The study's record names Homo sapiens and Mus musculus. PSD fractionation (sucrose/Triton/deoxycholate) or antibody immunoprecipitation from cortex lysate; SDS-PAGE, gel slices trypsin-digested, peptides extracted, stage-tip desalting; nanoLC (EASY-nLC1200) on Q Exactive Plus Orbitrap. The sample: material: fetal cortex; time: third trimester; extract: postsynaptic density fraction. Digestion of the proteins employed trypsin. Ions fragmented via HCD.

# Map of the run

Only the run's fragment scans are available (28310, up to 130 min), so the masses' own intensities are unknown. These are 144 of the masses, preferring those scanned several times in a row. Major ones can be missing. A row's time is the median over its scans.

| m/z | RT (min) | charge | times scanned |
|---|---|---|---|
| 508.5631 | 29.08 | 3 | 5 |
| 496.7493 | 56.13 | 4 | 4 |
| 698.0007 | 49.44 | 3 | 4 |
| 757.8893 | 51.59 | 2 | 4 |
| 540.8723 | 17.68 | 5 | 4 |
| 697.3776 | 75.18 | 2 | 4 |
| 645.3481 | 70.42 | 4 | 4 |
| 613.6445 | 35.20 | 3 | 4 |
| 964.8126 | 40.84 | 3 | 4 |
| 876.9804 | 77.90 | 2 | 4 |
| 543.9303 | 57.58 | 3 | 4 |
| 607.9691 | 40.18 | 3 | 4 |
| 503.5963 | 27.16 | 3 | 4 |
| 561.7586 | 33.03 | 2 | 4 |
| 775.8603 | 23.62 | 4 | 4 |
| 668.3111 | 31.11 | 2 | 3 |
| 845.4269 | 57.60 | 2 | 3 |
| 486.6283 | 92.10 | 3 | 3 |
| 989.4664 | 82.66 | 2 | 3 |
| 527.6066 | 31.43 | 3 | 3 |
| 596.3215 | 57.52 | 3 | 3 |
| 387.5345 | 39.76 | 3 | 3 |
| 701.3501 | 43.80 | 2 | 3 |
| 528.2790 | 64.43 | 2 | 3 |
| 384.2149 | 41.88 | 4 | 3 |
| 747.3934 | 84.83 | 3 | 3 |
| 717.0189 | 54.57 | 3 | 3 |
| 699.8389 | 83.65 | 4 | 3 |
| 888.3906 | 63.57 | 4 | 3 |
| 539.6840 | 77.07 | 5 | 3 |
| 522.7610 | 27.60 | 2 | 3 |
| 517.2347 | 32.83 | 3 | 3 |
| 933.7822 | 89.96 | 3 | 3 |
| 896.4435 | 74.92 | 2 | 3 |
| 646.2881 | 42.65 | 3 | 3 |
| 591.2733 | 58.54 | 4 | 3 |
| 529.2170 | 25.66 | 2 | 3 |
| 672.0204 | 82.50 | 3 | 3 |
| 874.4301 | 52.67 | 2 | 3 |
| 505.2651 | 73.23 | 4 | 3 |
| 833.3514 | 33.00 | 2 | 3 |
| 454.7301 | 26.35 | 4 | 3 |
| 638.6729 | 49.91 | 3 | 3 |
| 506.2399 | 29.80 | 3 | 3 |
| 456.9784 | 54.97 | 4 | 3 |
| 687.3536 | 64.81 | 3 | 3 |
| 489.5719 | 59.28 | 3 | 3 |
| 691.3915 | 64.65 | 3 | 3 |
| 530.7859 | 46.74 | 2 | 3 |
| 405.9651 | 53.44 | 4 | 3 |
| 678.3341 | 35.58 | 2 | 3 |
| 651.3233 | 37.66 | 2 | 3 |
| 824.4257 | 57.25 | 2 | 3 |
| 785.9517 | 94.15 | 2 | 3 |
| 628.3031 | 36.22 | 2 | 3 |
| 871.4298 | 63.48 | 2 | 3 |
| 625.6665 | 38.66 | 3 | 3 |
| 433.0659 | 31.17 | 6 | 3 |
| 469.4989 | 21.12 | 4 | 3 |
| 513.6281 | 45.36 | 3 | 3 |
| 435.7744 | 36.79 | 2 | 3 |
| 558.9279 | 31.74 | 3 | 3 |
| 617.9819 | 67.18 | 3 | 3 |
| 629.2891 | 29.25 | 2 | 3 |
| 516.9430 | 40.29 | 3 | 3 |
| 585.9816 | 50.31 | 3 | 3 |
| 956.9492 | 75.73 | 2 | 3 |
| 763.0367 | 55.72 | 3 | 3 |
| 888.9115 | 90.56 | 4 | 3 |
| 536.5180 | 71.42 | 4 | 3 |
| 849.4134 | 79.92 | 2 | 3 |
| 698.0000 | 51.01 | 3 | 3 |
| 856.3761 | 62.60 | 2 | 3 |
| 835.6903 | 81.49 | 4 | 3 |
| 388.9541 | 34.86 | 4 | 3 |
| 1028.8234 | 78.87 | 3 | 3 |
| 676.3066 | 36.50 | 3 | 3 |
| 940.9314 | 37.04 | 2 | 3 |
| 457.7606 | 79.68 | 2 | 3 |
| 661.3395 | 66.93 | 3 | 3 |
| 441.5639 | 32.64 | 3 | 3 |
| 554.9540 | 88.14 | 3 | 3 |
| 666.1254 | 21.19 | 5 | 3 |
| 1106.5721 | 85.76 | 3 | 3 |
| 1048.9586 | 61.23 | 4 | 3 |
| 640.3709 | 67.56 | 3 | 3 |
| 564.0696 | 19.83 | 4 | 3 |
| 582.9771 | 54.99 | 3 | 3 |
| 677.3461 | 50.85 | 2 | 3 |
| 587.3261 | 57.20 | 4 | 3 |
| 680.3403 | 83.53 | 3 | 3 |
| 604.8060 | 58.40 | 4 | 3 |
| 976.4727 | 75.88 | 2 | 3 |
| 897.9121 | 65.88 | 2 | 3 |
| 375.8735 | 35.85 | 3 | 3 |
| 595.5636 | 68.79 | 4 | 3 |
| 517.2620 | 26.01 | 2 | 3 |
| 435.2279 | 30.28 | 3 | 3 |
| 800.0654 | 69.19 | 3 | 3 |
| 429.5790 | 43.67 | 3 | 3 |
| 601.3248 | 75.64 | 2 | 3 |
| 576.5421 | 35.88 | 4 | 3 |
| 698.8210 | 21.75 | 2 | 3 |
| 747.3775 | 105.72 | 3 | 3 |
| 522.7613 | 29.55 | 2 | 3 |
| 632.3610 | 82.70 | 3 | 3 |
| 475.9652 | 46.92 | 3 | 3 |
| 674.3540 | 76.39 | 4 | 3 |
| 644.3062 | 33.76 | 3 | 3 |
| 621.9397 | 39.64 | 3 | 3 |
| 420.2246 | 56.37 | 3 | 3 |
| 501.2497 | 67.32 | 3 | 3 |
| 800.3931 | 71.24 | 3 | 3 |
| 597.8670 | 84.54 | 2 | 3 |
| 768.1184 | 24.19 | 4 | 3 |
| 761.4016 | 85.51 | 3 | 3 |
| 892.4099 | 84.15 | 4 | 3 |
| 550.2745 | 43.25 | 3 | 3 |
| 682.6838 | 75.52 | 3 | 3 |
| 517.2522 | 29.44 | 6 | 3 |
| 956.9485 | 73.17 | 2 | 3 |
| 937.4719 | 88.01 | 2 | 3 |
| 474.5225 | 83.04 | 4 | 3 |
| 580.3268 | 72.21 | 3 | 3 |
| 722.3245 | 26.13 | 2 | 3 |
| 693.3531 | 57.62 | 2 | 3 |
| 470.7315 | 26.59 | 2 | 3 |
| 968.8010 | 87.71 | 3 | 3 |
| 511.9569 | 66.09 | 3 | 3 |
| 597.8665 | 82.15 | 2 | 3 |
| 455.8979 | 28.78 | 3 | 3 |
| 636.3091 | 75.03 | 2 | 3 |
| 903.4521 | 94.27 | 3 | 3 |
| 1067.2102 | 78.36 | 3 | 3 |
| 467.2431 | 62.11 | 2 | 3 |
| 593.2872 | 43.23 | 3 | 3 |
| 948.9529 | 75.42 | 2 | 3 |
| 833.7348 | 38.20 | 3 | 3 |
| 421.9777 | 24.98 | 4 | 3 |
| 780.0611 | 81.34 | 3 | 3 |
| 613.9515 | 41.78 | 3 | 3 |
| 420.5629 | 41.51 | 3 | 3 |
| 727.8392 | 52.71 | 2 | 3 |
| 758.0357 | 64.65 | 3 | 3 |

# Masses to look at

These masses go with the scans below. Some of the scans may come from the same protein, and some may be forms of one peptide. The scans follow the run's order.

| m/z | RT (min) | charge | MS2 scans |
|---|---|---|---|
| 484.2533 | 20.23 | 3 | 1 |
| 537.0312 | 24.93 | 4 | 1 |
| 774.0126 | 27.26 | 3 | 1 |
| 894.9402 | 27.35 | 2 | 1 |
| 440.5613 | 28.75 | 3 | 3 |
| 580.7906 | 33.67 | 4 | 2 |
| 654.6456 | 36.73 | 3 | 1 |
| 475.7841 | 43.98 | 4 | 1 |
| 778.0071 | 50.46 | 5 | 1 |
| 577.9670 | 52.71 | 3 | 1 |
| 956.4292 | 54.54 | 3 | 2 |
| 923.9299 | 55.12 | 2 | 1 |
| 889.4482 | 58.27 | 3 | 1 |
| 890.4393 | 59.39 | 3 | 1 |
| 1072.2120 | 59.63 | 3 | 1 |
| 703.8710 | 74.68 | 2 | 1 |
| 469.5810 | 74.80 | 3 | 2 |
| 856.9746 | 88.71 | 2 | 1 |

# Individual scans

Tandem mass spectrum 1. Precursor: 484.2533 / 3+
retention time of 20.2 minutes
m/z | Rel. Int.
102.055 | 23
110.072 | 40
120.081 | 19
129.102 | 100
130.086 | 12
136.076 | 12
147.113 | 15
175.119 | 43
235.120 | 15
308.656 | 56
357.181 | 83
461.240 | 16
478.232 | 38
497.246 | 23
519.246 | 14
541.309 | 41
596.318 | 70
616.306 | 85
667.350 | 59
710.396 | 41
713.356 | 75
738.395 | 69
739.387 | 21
Potential peptides:
  RGPDAVAAPPGGTER (prob. 99%)
From: Alpha-2A adrenergic receptor (ADRA2A, P08913)
Identified fragments: {"175.119": "y(1)", "519.246": "y(5)", "616.306": "y(6)", "308.656": "y(6)++", "713.356": "y(7)", "357.181": "y(7)++", "497.246": "b(5)", "596.318": "b(6)", "667.350": "b(7)", "738.395": "b(8)", "710.396": "a(8)", "102.055": "imm E"}

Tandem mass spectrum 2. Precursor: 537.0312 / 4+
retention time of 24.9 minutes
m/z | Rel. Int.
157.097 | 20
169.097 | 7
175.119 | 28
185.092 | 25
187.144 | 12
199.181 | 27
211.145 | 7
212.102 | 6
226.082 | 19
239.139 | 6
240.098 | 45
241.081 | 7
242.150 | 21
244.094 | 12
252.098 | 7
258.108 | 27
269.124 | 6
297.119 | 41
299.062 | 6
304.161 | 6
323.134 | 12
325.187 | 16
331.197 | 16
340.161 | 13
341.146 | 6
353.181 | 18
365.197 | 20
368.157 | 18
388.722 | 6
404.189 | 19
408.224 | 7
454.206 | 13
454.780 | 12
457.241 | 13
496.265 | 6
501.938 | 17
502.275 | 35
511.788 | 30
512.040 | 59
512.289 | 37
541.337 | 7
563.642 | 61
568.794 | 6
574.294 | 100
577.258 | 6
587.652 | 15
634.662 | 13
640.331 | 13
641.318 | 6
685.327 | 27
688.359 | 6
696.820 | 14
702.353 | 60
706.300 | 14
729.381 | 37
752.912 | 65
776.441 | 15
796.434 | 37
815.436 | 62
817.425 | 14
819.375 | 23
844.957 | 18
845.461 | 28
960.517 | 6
Potential peptides:
  ENAAAPSPVRAPAPSPAKEER (prob. 90%)
From: Paralemmin-1 (PALM, O75781)
Identified fragments: {"175.119": "y(1)", "304.161": "y(2)", "729.381": "y(6)", "365.197": "y(6)++", "457.241": "y(8)++", "752.912": "y(14)++", "502.275": "y(14)+++", "796.434": "y(15)++", "844.957": "y(16)++", "563.642": "y(16)+++", "244.094": "b(2)", "226.082": "b(2)-H2O", "297.119": "b(3)-H2O", "368.157": "b(4)-H2O", "353.181": "int. APSP", "845.461": "y(16)++ iso1"}

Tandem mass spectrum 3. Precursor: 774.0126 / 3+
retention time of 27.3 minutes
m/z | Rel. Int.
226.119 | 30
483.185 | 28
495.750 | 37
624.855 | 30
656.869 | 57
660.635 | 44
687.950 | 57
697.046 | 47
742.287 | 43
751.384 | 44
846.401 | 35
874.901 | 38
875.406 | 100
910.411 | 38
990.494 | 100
Potential peptides:
  EENQAGPEATTSDPQDLDM(ox)KK (prob. 60%)
From: Paralemmin-1 (PALM, O75781), if the peptide is right
Identified fragments: {"990.494": "y(8)", "495.750": "y(8)++", "846.401": "y(15)++", "874.901": "y(16)++", "910.411": "y(17)++", "483.185": "b(4)-H2O", "226.119": "int. AGP"}

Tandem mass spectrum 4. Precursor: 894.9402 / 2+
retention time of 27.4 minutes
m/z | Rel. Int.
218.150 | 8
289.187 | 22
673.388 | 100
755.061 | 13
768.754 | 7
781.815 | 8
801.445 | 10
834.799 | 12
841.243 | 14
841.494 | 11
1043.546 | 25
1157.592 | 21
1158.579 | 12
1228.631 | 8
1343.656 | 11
Potential peptides:
  LSSSADANGNAQPSSLAAK (prob. 90%)
From: Isoform 12 of Sorbin and SH3 domain-containing protein 1 (SORBS1, Q9BX66-12) (or a close relative)
Identified fragments: {"218.150": "y(2)", "289.187": "y(3)", "673.388": "y(7)", "801.445": "y(8)", "1043.546": "y(11)", "1157.592": "y(12)", "1228.631": "y(13)", "1343.656": "y(14)"}

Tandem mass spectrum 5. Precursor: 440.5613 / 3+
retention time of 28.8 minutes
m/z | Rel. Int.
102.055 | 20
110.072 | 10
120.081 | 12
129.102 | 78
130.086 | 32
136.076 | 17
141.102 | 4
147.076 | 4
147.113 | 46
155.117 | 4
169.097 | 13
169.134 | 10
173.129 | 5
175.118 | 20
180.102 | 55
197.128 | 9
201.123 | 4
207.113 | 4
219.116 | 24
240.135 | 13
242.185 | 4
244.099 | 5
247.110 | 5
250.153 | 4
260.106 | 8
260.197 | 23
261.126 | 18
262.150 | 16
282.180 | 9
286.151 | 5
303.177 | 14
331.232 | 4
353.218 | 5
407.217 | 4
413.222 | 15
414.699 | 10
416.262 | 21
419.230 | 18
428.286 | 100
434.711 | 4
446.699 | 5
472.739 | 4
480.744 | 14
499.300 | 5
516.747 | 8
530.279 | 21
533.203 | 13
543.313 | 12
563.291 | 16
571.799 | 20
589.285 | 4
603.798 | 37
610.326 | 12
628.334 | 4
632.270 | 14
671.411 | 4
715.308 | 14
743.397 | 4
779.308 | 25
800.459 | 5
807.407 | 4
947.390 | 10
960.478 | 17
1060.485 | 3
Potential peptides:
  IM(ox)VC(cam)EKDPALK (prob. 99%)
From: Ciliary neurotrophic factor receptor subunit alpha (CNTFR, P26992)
Identified fragments: {"147.113": "y(1)", "260.197": "y(2)", "331.232": "y(3)", "428.286": "y(4)", "543.313": "y(5)", "671.411": "y(6)", "960.478": "y(8)", "480.744": "y(8)++", "530.279": "y(9)++", "603.798": "y(10)++", "261.126": "b(2)", "446.699": "b(7)++", "1060.485": "b(9)", "129.102": "y(1)-H2O", "130.086": "y(1)-NH3", "242.185": "y(2)-H2O", "571.799": "y(10)-CH4SO++", "197.128": "b(2)-CH4SO", "419.230": "precursor-CH4SO+++", "282.180": "int. PAL", "533.203": "int. C(cam)EKD", "102.055": "imm E"}

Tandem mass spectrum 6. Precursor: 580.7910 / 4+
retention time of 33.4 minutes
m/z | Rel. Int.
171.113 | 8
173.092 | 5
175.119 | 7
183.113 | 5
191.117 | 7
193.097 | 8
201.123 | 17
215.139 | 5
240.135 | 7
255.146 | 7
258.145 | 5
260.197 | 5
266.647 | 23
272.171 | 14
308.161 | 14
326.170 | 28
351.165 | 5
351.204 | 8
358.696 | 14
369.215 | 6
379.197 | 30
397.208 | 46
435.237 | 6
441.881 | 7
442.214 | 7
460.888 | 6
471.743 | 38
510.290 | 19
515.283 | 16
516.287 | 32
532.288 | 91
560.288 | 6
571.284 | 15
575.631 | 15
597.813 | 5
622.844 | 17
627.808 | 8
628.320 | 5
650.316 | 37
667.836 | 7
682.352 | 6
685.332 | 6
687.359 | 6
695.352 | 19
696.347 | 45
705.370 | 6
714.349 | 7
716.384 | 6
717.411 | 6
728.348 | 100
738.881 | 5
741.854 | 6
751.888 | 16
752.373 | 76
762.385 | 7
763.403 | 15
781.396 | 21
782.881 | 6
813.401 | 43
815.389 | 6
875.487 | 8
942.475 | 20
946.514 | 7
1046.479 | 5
Potential peptides:
  LSRSSEPSQERPTALEDYPR picked at isotope +2 (prob. 30%)
From: Isoform 12 of Sorbin and SH3 domain-containing protein 1 (SORBS1, Q9BX66-12), if the peptide is right
Identified fragments: {"175.119": "y(1)", "272.171": "y(2)", "435.237": "y(3)", "781.396": "y(13)++", "201.123": "b(2)", "379.197": "b(7)++", "942.475": "b(17)++", "255.146": "y(2)-NH3", "183.113": "b(2)-H2O"}

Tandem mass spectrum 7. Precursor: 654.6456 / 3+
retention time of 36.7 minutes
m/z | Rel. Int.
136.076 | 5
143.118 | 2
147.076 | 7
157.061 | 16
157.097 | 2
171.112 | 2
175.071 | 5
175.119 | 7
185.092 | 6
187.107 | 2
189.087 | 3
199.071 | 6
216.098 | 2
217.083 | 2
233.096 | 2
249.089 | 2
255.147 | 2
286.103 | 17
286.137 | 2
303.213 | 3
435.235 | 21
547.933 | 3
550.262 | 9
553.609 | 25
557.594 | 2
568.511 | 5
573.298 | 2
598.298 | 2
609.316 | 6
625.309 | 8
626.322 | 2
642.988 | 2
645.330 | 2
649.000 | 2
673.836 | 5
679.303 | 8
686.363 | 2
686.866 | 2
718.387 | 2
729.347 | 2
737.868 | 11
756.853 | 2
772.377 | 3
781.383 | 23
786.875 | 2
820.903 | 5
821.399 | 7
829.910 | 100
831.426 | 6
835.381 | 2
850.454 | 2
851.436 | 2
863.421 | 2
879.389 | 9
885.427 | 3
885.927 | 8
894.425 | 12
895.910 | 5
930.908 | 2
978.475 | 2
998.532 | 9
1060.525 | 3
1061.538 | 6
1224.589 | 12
Potential peptides:
  SSEPSQERPTALEDYPR (prob. 99%)
From: Isoform 12 of Sorbin and SH3 domain-containing protein 1 (SORBS1, Q9BX66-12)
Identified fragments: {"175.119": "y(1)", "435.235": "y(3)", "550.262": "y(4)", "679.303": "y(5)", "863.421": "y(7)", "609.316": "y(10)++", "673.836": "y(11)++", "737.868": "y(12)++", "781.383": "y(13)++", "829.910": "y(14)++", "553.609": "y(14)+++", "175.071": "b(2)", "255.147": "y(2)-NH3", "729.347": "y(12)-NH3++", "772.377": "y(13)-H2O++", "820.903": "y(14)-H2O++", "821.399": "y(14)-NH3++", "885.427": "y(15)-H2O++", "157.061": "b(2)-H2O", "286.103": "b(3)-H2O", "147.076": "a(2)", "157.097": "int. PS-CO", "185.092": "int. PS", "189.087": "int. SE-CO", "199.071": "int. SE-H2O", "216.098": "int. SQ", "217.083": "int. SE", "598.298": "int. PSQER", "136.076": "imm Y"}

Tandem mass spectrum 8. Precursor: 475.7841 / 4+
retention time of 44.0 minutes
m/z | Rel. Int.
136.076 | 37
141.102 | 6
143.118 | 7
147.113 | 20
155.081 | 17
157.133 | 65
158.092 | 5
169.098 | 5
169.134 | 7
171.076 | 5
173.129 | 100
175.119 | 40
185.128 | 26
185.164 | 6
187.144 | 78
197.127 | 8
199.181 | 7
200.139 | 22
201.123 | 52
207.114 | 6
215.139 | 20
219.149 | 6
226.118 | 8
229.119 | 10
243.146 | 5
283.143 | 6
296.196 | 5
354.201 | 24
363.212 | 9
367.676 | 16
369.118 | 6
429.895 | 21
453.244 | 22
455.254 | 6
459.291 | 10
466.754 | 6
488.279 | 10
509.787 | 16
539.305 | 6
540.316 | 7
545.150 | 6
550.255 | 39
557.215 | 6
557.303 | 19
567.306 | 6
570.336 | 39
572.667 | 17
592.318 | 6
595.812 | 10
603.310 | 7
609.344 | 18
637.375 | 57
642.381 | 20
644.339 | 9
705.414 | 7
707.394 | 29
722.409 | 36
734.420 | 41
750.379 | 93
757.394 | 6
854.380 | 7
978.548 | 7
Potential peptides:
  ALVTNKPVVSALHGAVPAR (prob. 90%)
From: Glutamate receptor ionotropic, NMDA 2B (GRIN2B, Q13224)
Identified fragments: {"175.119": "y(1)", "570.336": "y(6)", "707.394": "y(7)", "354.201": "y(7)++", "978.548": "y(10)", "637.375": "y(13)++", "572.667": "y(17)+++", "185.128": "b(2)", "158.092": "y(1)-NH3", "157.133": "a(2)", "296.196": "int. PVV"}

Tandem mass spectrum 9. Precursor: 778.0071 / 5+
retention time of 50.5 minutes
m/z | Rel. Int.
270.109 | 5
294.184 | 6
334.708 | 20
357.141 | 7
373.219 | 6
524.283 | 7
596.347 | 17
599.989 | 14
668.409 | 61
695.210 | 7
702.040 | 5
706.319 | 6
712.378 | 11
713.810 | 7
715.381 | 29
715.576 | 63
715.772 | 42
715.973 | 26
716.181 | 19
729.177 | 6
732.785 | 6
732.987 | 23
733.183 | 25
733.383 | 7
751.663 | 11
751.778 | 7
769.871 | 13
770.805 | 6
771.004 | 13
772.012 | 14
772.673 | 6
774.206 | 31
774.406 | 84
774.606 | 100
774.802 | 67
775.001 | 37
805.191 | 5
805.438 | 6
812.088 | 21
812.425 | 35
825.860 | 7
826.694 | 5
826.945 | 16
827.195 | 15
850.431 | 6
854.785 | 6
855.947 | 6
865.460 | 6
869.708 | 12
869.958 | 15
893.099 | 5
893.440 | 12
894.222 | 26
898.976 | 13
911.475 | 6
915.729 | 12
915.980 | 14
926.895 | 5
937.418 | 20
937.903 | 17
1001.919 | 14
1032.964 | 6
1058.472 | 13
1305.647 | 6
Potential peptides:
  QPSPGDSSGLLVGQKPDLPSQPHQDQPPSGGKPVVPTR picked at isotope +1 (prob. 55%)
From: Isoform 12 of Sorbin and SH3 domain-containing protein 1 (SORBS1, Q9BX66-12), if the peptide is right
Identified fragments: {"373.219": "y(3)", "668.409": "y(6)", "334.708": "y(6)++", "596.347": "y(12)++", "898.976": "y(17)++", "812.088": "y(23)+++", "854.785": "y(24)+++", "732.785": "y(36)^5", "1305.647": "b(14)-H2O", "774.206": "precursor-H2O^5", "774.406": "precursor-NH3^5", "270.109": "int. PGD", "357.141": "int. SPGD", "524.283": "int. PPSGGK", "732.987": "y(36)^5 iso1", "733.183": "y(36)^5 iso2", "733.383": "y(36)^5 iso3", "774.606": "precursor-NH3^5 iso1", "774.802": "precursor-NH3^5 iso2", "775.001": "precursor-NH3^5 iso3", "812.425": "y(23)+++ iso1"}

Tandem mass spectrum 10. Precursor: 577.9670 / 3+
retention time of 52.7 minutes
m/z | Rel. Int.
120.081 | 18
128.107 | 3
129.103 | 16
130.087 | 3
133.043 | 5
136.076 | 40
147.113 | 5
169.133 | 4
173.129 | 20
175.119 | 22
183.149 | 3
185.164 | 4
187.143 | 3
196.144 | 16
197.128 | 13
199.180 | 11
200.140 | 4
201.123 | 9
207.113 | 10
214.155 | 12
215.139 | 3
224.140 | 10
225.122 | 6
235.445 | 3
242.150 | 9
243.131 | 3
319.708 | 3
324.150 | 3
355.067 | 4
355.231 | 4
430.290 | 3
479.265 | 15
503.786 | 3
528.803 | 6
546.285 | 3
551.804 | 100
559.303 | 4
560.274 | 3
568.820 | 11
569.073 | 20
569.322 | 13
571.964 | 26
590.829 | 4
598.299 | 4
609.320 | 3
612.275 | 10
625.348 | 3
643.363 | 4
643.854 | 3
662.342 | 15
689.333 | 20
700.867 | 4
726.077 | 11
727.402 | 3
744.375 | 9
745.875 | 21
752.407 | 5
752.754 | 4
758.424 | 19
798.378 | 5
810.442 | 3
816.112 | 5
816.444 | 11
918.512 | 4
Potential peptides:
  QLIC(cam)DPSYIPDRVR (prob. 99%)
From: Rab GDP dissociation inhibitor alpha (GDI1, P31150)
Identified fragments: {"175.119": "y(1)", "430.290": "y(3)", "918.512": "y(7)", "551.804": "y(9)++", "609.320": "y(10)++", "689.333": "y(11)++", "745.875": "y(12)++", "242.150": "b(2)", "355.231": "b(3)", "625.348": "y(5)-NH3", "224.140": "b(2)-H2O", "225.122": "b(2)-NH3", "612.275": "b(5)-H2O", "214.155": "a(2)", "571.964": "precursor-H2O+++", "133.043": "imm C(cam)", "136.076": "imm Y"}

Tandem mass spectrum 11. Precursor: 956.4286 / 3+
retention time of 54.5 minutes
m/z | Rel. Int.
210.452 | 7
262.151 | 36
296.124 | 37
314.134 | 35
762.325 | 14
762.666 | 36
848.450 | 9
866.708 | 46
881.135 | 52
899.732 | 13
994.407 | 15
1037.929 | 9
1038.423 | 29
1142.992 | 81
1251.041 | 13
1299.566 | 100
Potential peptides:
  GLVPSEPLSTC(cam)SDDVDRC(cam)SNISTDSR (prob. 60%)
From: Isoform 12 of Sorbin and SH3 domain-containing protein 1 (SORBS1, Q9BX66-12), if the peptide is right
Identified fragments: {"262.151": "y(2)", "994.407": "y(17)++", "1037.929": "y(18)++", "1142.992": "y(20)++", "1251.041": "y(22)++", "1299.566": "y(23)++", "866.708": "y(23)+++", "899.732": "y(24)+++", "296.124": "int. PSE-H2O", "314.134": "int. PSE"}

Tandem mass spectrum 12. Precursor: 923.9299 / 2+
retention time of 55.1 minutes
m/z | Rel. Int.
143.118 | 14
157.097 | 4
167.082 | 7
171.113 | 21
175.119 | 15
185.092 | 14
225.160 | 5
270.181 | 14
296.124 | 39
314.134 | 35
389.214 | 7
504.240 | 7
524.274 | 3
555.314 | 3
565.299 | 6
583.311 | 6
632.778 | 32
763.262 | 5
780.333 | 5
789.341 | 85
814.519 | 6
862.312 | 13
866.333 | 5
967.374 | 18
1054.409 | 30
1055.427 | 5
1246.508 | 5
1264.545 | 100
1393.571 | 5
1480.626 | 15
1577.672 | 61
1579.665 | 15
Potential peptides:
  GLVPSEPLSTC(cam)SDDVDR (prob. 99%)
From: Isoform 12 of Sorbin and SH3 domain-containing protein 1 (SORBS1, Q9BX66-12)
Identified fragments: {"175.119": "y(1)", "389.214": "y(3)", "504.240": "y(4)", "866.333": "y(7)", "967.374": "y(8)", "1054.409": "y(9)", "1264.545": "y(11)", "632.778": "y(11)++", "1480.626": "y(13)", "1577.672": "y(14)", "789.341": "y(14)++", "171.113": "b(2)", "270.181": "b(3)", "583.311": "b(6)", "780.333": "y(14)-H2O++", "565.299": "b(6)-H2O", "143.118": "a(2)", "555.314": "a(6)", "157.097": "int. PS-CO", "167.082": "int. PS-H2O", "185.092": "int. PS", "296.124": "int. PSE-H2O", "314.134": "int. PSE", "524.274": "int. PSEPL"}

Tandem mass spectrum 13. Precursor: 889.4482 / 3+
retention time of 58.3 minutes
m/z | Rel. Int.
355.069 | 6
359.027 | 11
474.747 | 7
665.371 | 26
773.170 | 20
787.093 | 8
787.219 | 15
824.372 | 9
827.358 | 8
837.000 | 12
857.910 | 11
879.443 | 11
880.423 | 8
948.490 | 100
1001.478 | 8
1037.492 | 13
Potential peptides:
  SAGPGGAEAEPLPTQLNGAPGEPAPAGPR (prob. 60%)
From: Alpha-2A adrenergic receptor (ADRA2A, P08913), if the peptide is right
Identified fragments: {"665.371": "y(7)", "948.490": "y(10)", "474.747": "y(10)++", "827.358": "b(10)", "1037.492": "b(12)"}

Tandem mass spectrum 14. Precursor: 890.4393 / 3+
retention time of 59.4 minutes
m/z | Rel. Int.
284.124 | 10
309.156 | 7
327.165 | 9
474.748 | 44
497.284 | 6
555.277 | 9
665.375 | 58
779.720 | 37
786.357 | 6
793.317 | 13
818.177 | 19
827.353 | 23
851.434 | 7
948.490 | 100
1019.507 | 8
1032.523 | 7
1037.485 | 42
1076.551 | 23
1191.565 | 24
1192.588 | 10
Potential peptides:
  SAGPGGAEAEPLPTQLN(deam)GAPGEPAPAGPR picked at isotope +2 (prob. 90%)
From: Alpha-2A adrenergic receptor (ADRA2A, P08913)
Identified fragments: {"497.284": "y(5)", "665.375": "y(7)", "851.434": "y(9)", "948.490": "y(10)", "474.748": "y(10)++", "1019.507": "y(11)", "1076.551": "y(12)", "1191.565": "y(13)", "827.353": "b(10)", "1037.485": "b(12)", "284.124": "int. PGE", "309.156": "int. PTQ-H2O", "327.165": "int. PTQ", "555.277": "int. PTQLN(deam)"}

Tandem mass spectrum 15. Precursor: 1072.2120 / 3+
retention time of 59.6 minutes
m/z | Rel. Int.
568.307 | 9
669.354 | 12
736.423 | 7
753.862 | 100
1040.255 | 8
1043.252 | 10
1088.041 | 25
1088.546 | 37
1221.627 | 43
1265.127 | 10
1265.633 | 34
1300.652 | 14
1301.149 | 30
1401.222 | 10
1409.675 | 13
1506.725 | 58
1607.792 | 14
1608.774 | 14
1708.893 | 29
Potential peptides:
  SVVESIASPAVPNKEVTPPSAENANSSTLYR (prob. 60%)
From: Serine/threonine-protein kinase PAK 3 (PAK3, O75914), if the peptide is right
Identified fragments: {"1409.675": "y(13)", "1506.725": "y(14)", "753.862": "y(14)++", "1607.792": "y(15)", "1088.041": "y(20)++", "1221.627": "y(23)++", "1265.127": "y(24)++", "1300.652": "y(25)++", "1708.893": "b(17)", "568.307": "int. PNKEV", "1088.546": "y(20)++ iso1", "1301.149": "y(25)++ iso1"}

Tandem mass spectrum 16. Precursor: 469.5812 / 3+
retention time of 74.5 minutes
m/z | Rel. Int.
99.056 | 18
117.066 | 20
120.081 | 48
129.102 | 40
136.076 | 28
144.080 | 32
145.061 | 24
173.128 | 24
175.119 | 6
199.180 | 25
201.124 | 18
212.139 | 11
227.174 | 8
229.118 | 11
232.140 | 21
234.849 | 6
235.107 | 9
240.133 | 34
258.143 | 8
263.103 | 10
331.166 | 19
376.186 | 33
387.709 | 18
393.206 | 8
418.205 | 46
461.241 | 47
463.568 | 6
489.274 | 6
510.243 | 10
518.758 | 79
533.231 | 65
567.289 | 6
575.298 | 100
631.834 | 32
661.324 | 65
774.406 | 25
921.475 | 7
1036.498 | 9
Potential peptides:
  GSLLDFLKDGEGR (prob. 99%)
From: Tyrosine-protein kinase Fyn (FYN, P06241)
Identified fragments: {"175.119": "y(1)", "232.140": "y(2)", "418.205": "y(4)", "533.231": "y(5)", "661.324": "y(6)", "331.166": "y(6)++", "774.406": "y(7)", "387.709": "y(7)++", "921.475": "y(8)", "461.241": "y(8)++", "1036.498": "y(9)", "518.758": "y(9)++", "575.298": "y(10)++", "631.834": "y(11)++", "145.061": "b(2)", "258.143": "b(3)", "510.243": "y(9)-NH3++", "240.133": "b(3)-H2O", "117.066": "a(2)", "463.568": "precursor-H2O+++", "173.128": "int. SL-CO", "199.180": "int. LL-CO", "201.124": "int. SL", "227.174": "int. LL", "229.118": "int. LD", "235.107": "int. DF-CO", "263.103": "int. DF", "376.186": "int. LDF", "120.081": "imm F"}

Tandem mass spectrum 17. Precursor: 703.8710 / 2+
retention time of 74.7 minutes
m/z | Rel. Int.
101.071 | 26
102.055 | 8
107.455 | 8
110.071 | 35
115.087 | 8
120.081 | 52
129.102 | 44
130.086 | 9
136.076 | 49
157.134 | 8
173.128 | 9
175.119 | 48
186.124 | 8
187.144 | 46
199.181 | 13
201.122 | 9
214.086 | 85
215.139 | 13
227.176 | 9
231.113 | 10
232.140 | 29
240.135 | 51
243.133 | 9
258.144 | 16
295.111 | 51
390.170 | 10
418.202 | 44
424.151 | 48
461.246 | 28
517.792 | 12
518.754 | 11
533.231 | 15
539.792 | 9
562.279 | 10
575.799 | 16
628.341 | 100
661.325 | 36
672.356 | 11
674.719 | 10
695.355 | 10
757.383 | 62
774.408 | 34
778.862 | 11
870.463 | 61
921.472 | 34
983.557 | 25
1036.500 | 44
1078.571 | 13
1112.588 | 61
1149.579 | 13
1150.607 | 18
The same neutral mass as scan 16, in a different charge state and at about the same time. The peaks in common include scan 16's y(4), y(5), y(6), y(7), y(8), y(8)++, y(9) and y(9)++.
Potential peptides:
  GSLLDFLKDGEGR (prob. 99%)
From: Tyrosine-protein kinase Fyn (FYN, P06241)
Identified fragments: {"175.119": "y(1)", "232.140": "y(2)", "418.202": "y(4)", "533.231": "y(5)", "661.325": "y(6)", "774.408": "y(7)", "921.472": "y(8)", "461.246": "y(8)++", "1036.500": "y(9)", "518.754": "y(9)++", "1149.579": "y(10)", "258.144": "b(3)", "757.383": "y(7)-NH3", "240.135": "b(3)-H2O", "695.355": "precursor-NH3++", "102.055": "imm E", "120.081": "imm F"}
Further peaks fit a co-eluting peptide: FM(ox)ELLEPLNER (2+, m/z 703.85): b(2) 295.111, b(3) 424.151, y(5) 628.341, y(7) 870.463, y(9) 1112.588

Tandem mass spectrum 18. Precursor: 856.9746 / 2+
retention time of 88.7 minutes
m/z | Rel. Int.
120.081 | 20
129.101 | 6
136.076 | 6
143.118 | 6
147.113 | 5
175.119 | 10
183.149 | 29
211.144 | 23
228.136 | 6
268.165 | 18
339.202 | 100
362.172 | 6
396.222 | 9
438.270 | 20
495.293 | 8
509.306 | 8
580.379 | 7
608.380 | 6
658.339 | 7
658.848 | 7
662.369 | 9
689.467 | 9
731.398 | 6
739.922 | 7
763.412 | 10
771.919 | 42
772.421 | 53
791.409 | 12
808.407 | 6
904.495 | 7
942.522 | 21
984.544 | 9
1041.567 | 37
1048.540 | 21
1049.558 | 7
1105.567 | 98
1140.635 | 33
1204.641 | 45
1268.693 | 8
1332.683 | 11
Potential peptides:
  GLPLQVGGSIENLLM(ox)R (prob. 99%)
From: Isoform 12 of Sorbin and SH3 domain-containing protein 1 (SORBS1, Q9BX66-12)
Identified fragments: {"175.119": "y(1)", "662.369": "y(5)", "791.409": "y(6)", "904.495": "y(7)", "1048.540": "y(9)", "1105.567": "y(10)", "1204.641": "y(11)", "1332.683": "y(12)", "771.919": "y(14)++", "268.165": "b(3)", "509.306": "b(5)", "608.380": "b(6)", "984.544": "y(9)-CH4SO", "1041.567": "y(10)-CH4SO", "1140.635": "y(11)-CH4SO", "1268.693": "y(12)-CH4SO", "658.339": "y(12)-NH3++", "739.922": "y(14)-CH4SO++", "763.412": "y(14)-NH3++", "143.118": "a(2)", "580.379": "a(6)", "183.149": "int. LP-CO", "211.144": "int. LP", "228.136": "int. QV", "339.202": "int. PLQ", "438.270": "int. PLQV", "495.293": "int. PLQVG", "772.421": "y(14)++ iso1"}

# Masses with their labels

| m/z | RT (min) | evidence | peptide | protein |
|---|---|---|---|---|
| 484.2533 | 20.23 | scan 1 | RGPDAVAAPPGGTER | ADRA2A |
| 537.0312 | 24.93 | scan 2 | ENAAAPSPVRAPAPSPAKEER | PALM |
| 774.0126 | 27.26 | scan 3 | EENQAGPEATTSDPQDLDM(ox)KK (uncertain) | PALM, if the peptide is right |
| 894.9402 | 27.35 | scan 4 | LSSSADANGNAQPSSLAAK | SORBS1 (or a close relative) |
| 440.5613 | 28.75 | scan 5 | IM(ox)VC(cam)EKDPALK | CNTFR |
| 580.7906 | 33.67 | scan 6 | LSRSSEPSQERPTALEDYPR picked at isotope +2 (only a guess) | SORBS1, if the peptide is right |
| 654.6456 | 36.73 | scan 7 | SSEPSQERPTALEDYPR | SORBS1 |
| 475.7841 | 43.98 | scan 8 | ALVTNKPVVSALHGAVPAR | GRIN2B |
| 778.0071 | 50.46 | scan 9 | QPSPGDSSGLLVGQKPDLPSQPHQDQPPSGGKPVVPTR picked at isotope +1 (uncertain) | SORBS1, if the peptide is right |
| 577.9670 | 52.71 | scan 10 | QLIC(cam)DPSYIPDRVR | GDI1 |
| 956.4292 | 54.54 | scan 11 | GLVPSEPLSTC(cam)SDDVDRC(cam)SNISTDSR (uncertain) | SORBS1, if the peptide is right |
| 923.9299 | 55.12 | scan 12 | GLVPSEPLSTC(cam)SDDVDR | SORBS1 |
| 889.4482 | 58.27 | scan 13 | SAGPGGAEAEPLPTQLNGAPGEPAPAGPR (uncertain) | ADRA2A, if the peptide is right |
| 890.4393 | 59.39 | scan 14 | SAGPGGAEAEPLPTQLN(deam)GAPGEPAPAGPR picked at isotope +2 | ADRA2A |
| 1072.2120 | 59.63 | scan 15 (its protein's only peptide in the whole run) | SVVESIASPAVPNKEVTPPSAENANSSTLYR (uncertain) | PAK3, if the peptide is right (rests on one peptide) |
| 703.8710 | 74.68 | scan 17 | GSLLDFLKDGEGR | FYN |
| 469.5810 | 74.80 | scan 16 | GSLLDFLKDGEGR | FYN |
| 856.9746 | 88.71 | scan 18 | GLPLQVGGSIENLLM(ox)R | SORBS1 |

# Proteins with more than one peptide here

- Scans 1 and 14: 2 peptides of Alpha-2A adrenergic receptor (ADRA2A, P08913). These scans cover residues 249-263 and 273-301 of its 465 residues. Scan 13 may belong here too.
- Scans 4, 7, 12 and 18: 4 peptides of Isoform 12 of Sorbin and SH3 domain-containing protein 1 (SORBS1, Q9BX66-12). These scans cover residues 82-100, 570-585, 766-782 and 923-939 of its 1294 residues. 1 of the peptides could also come from a close relative. Scans 6, 9 and 11 may belong here too.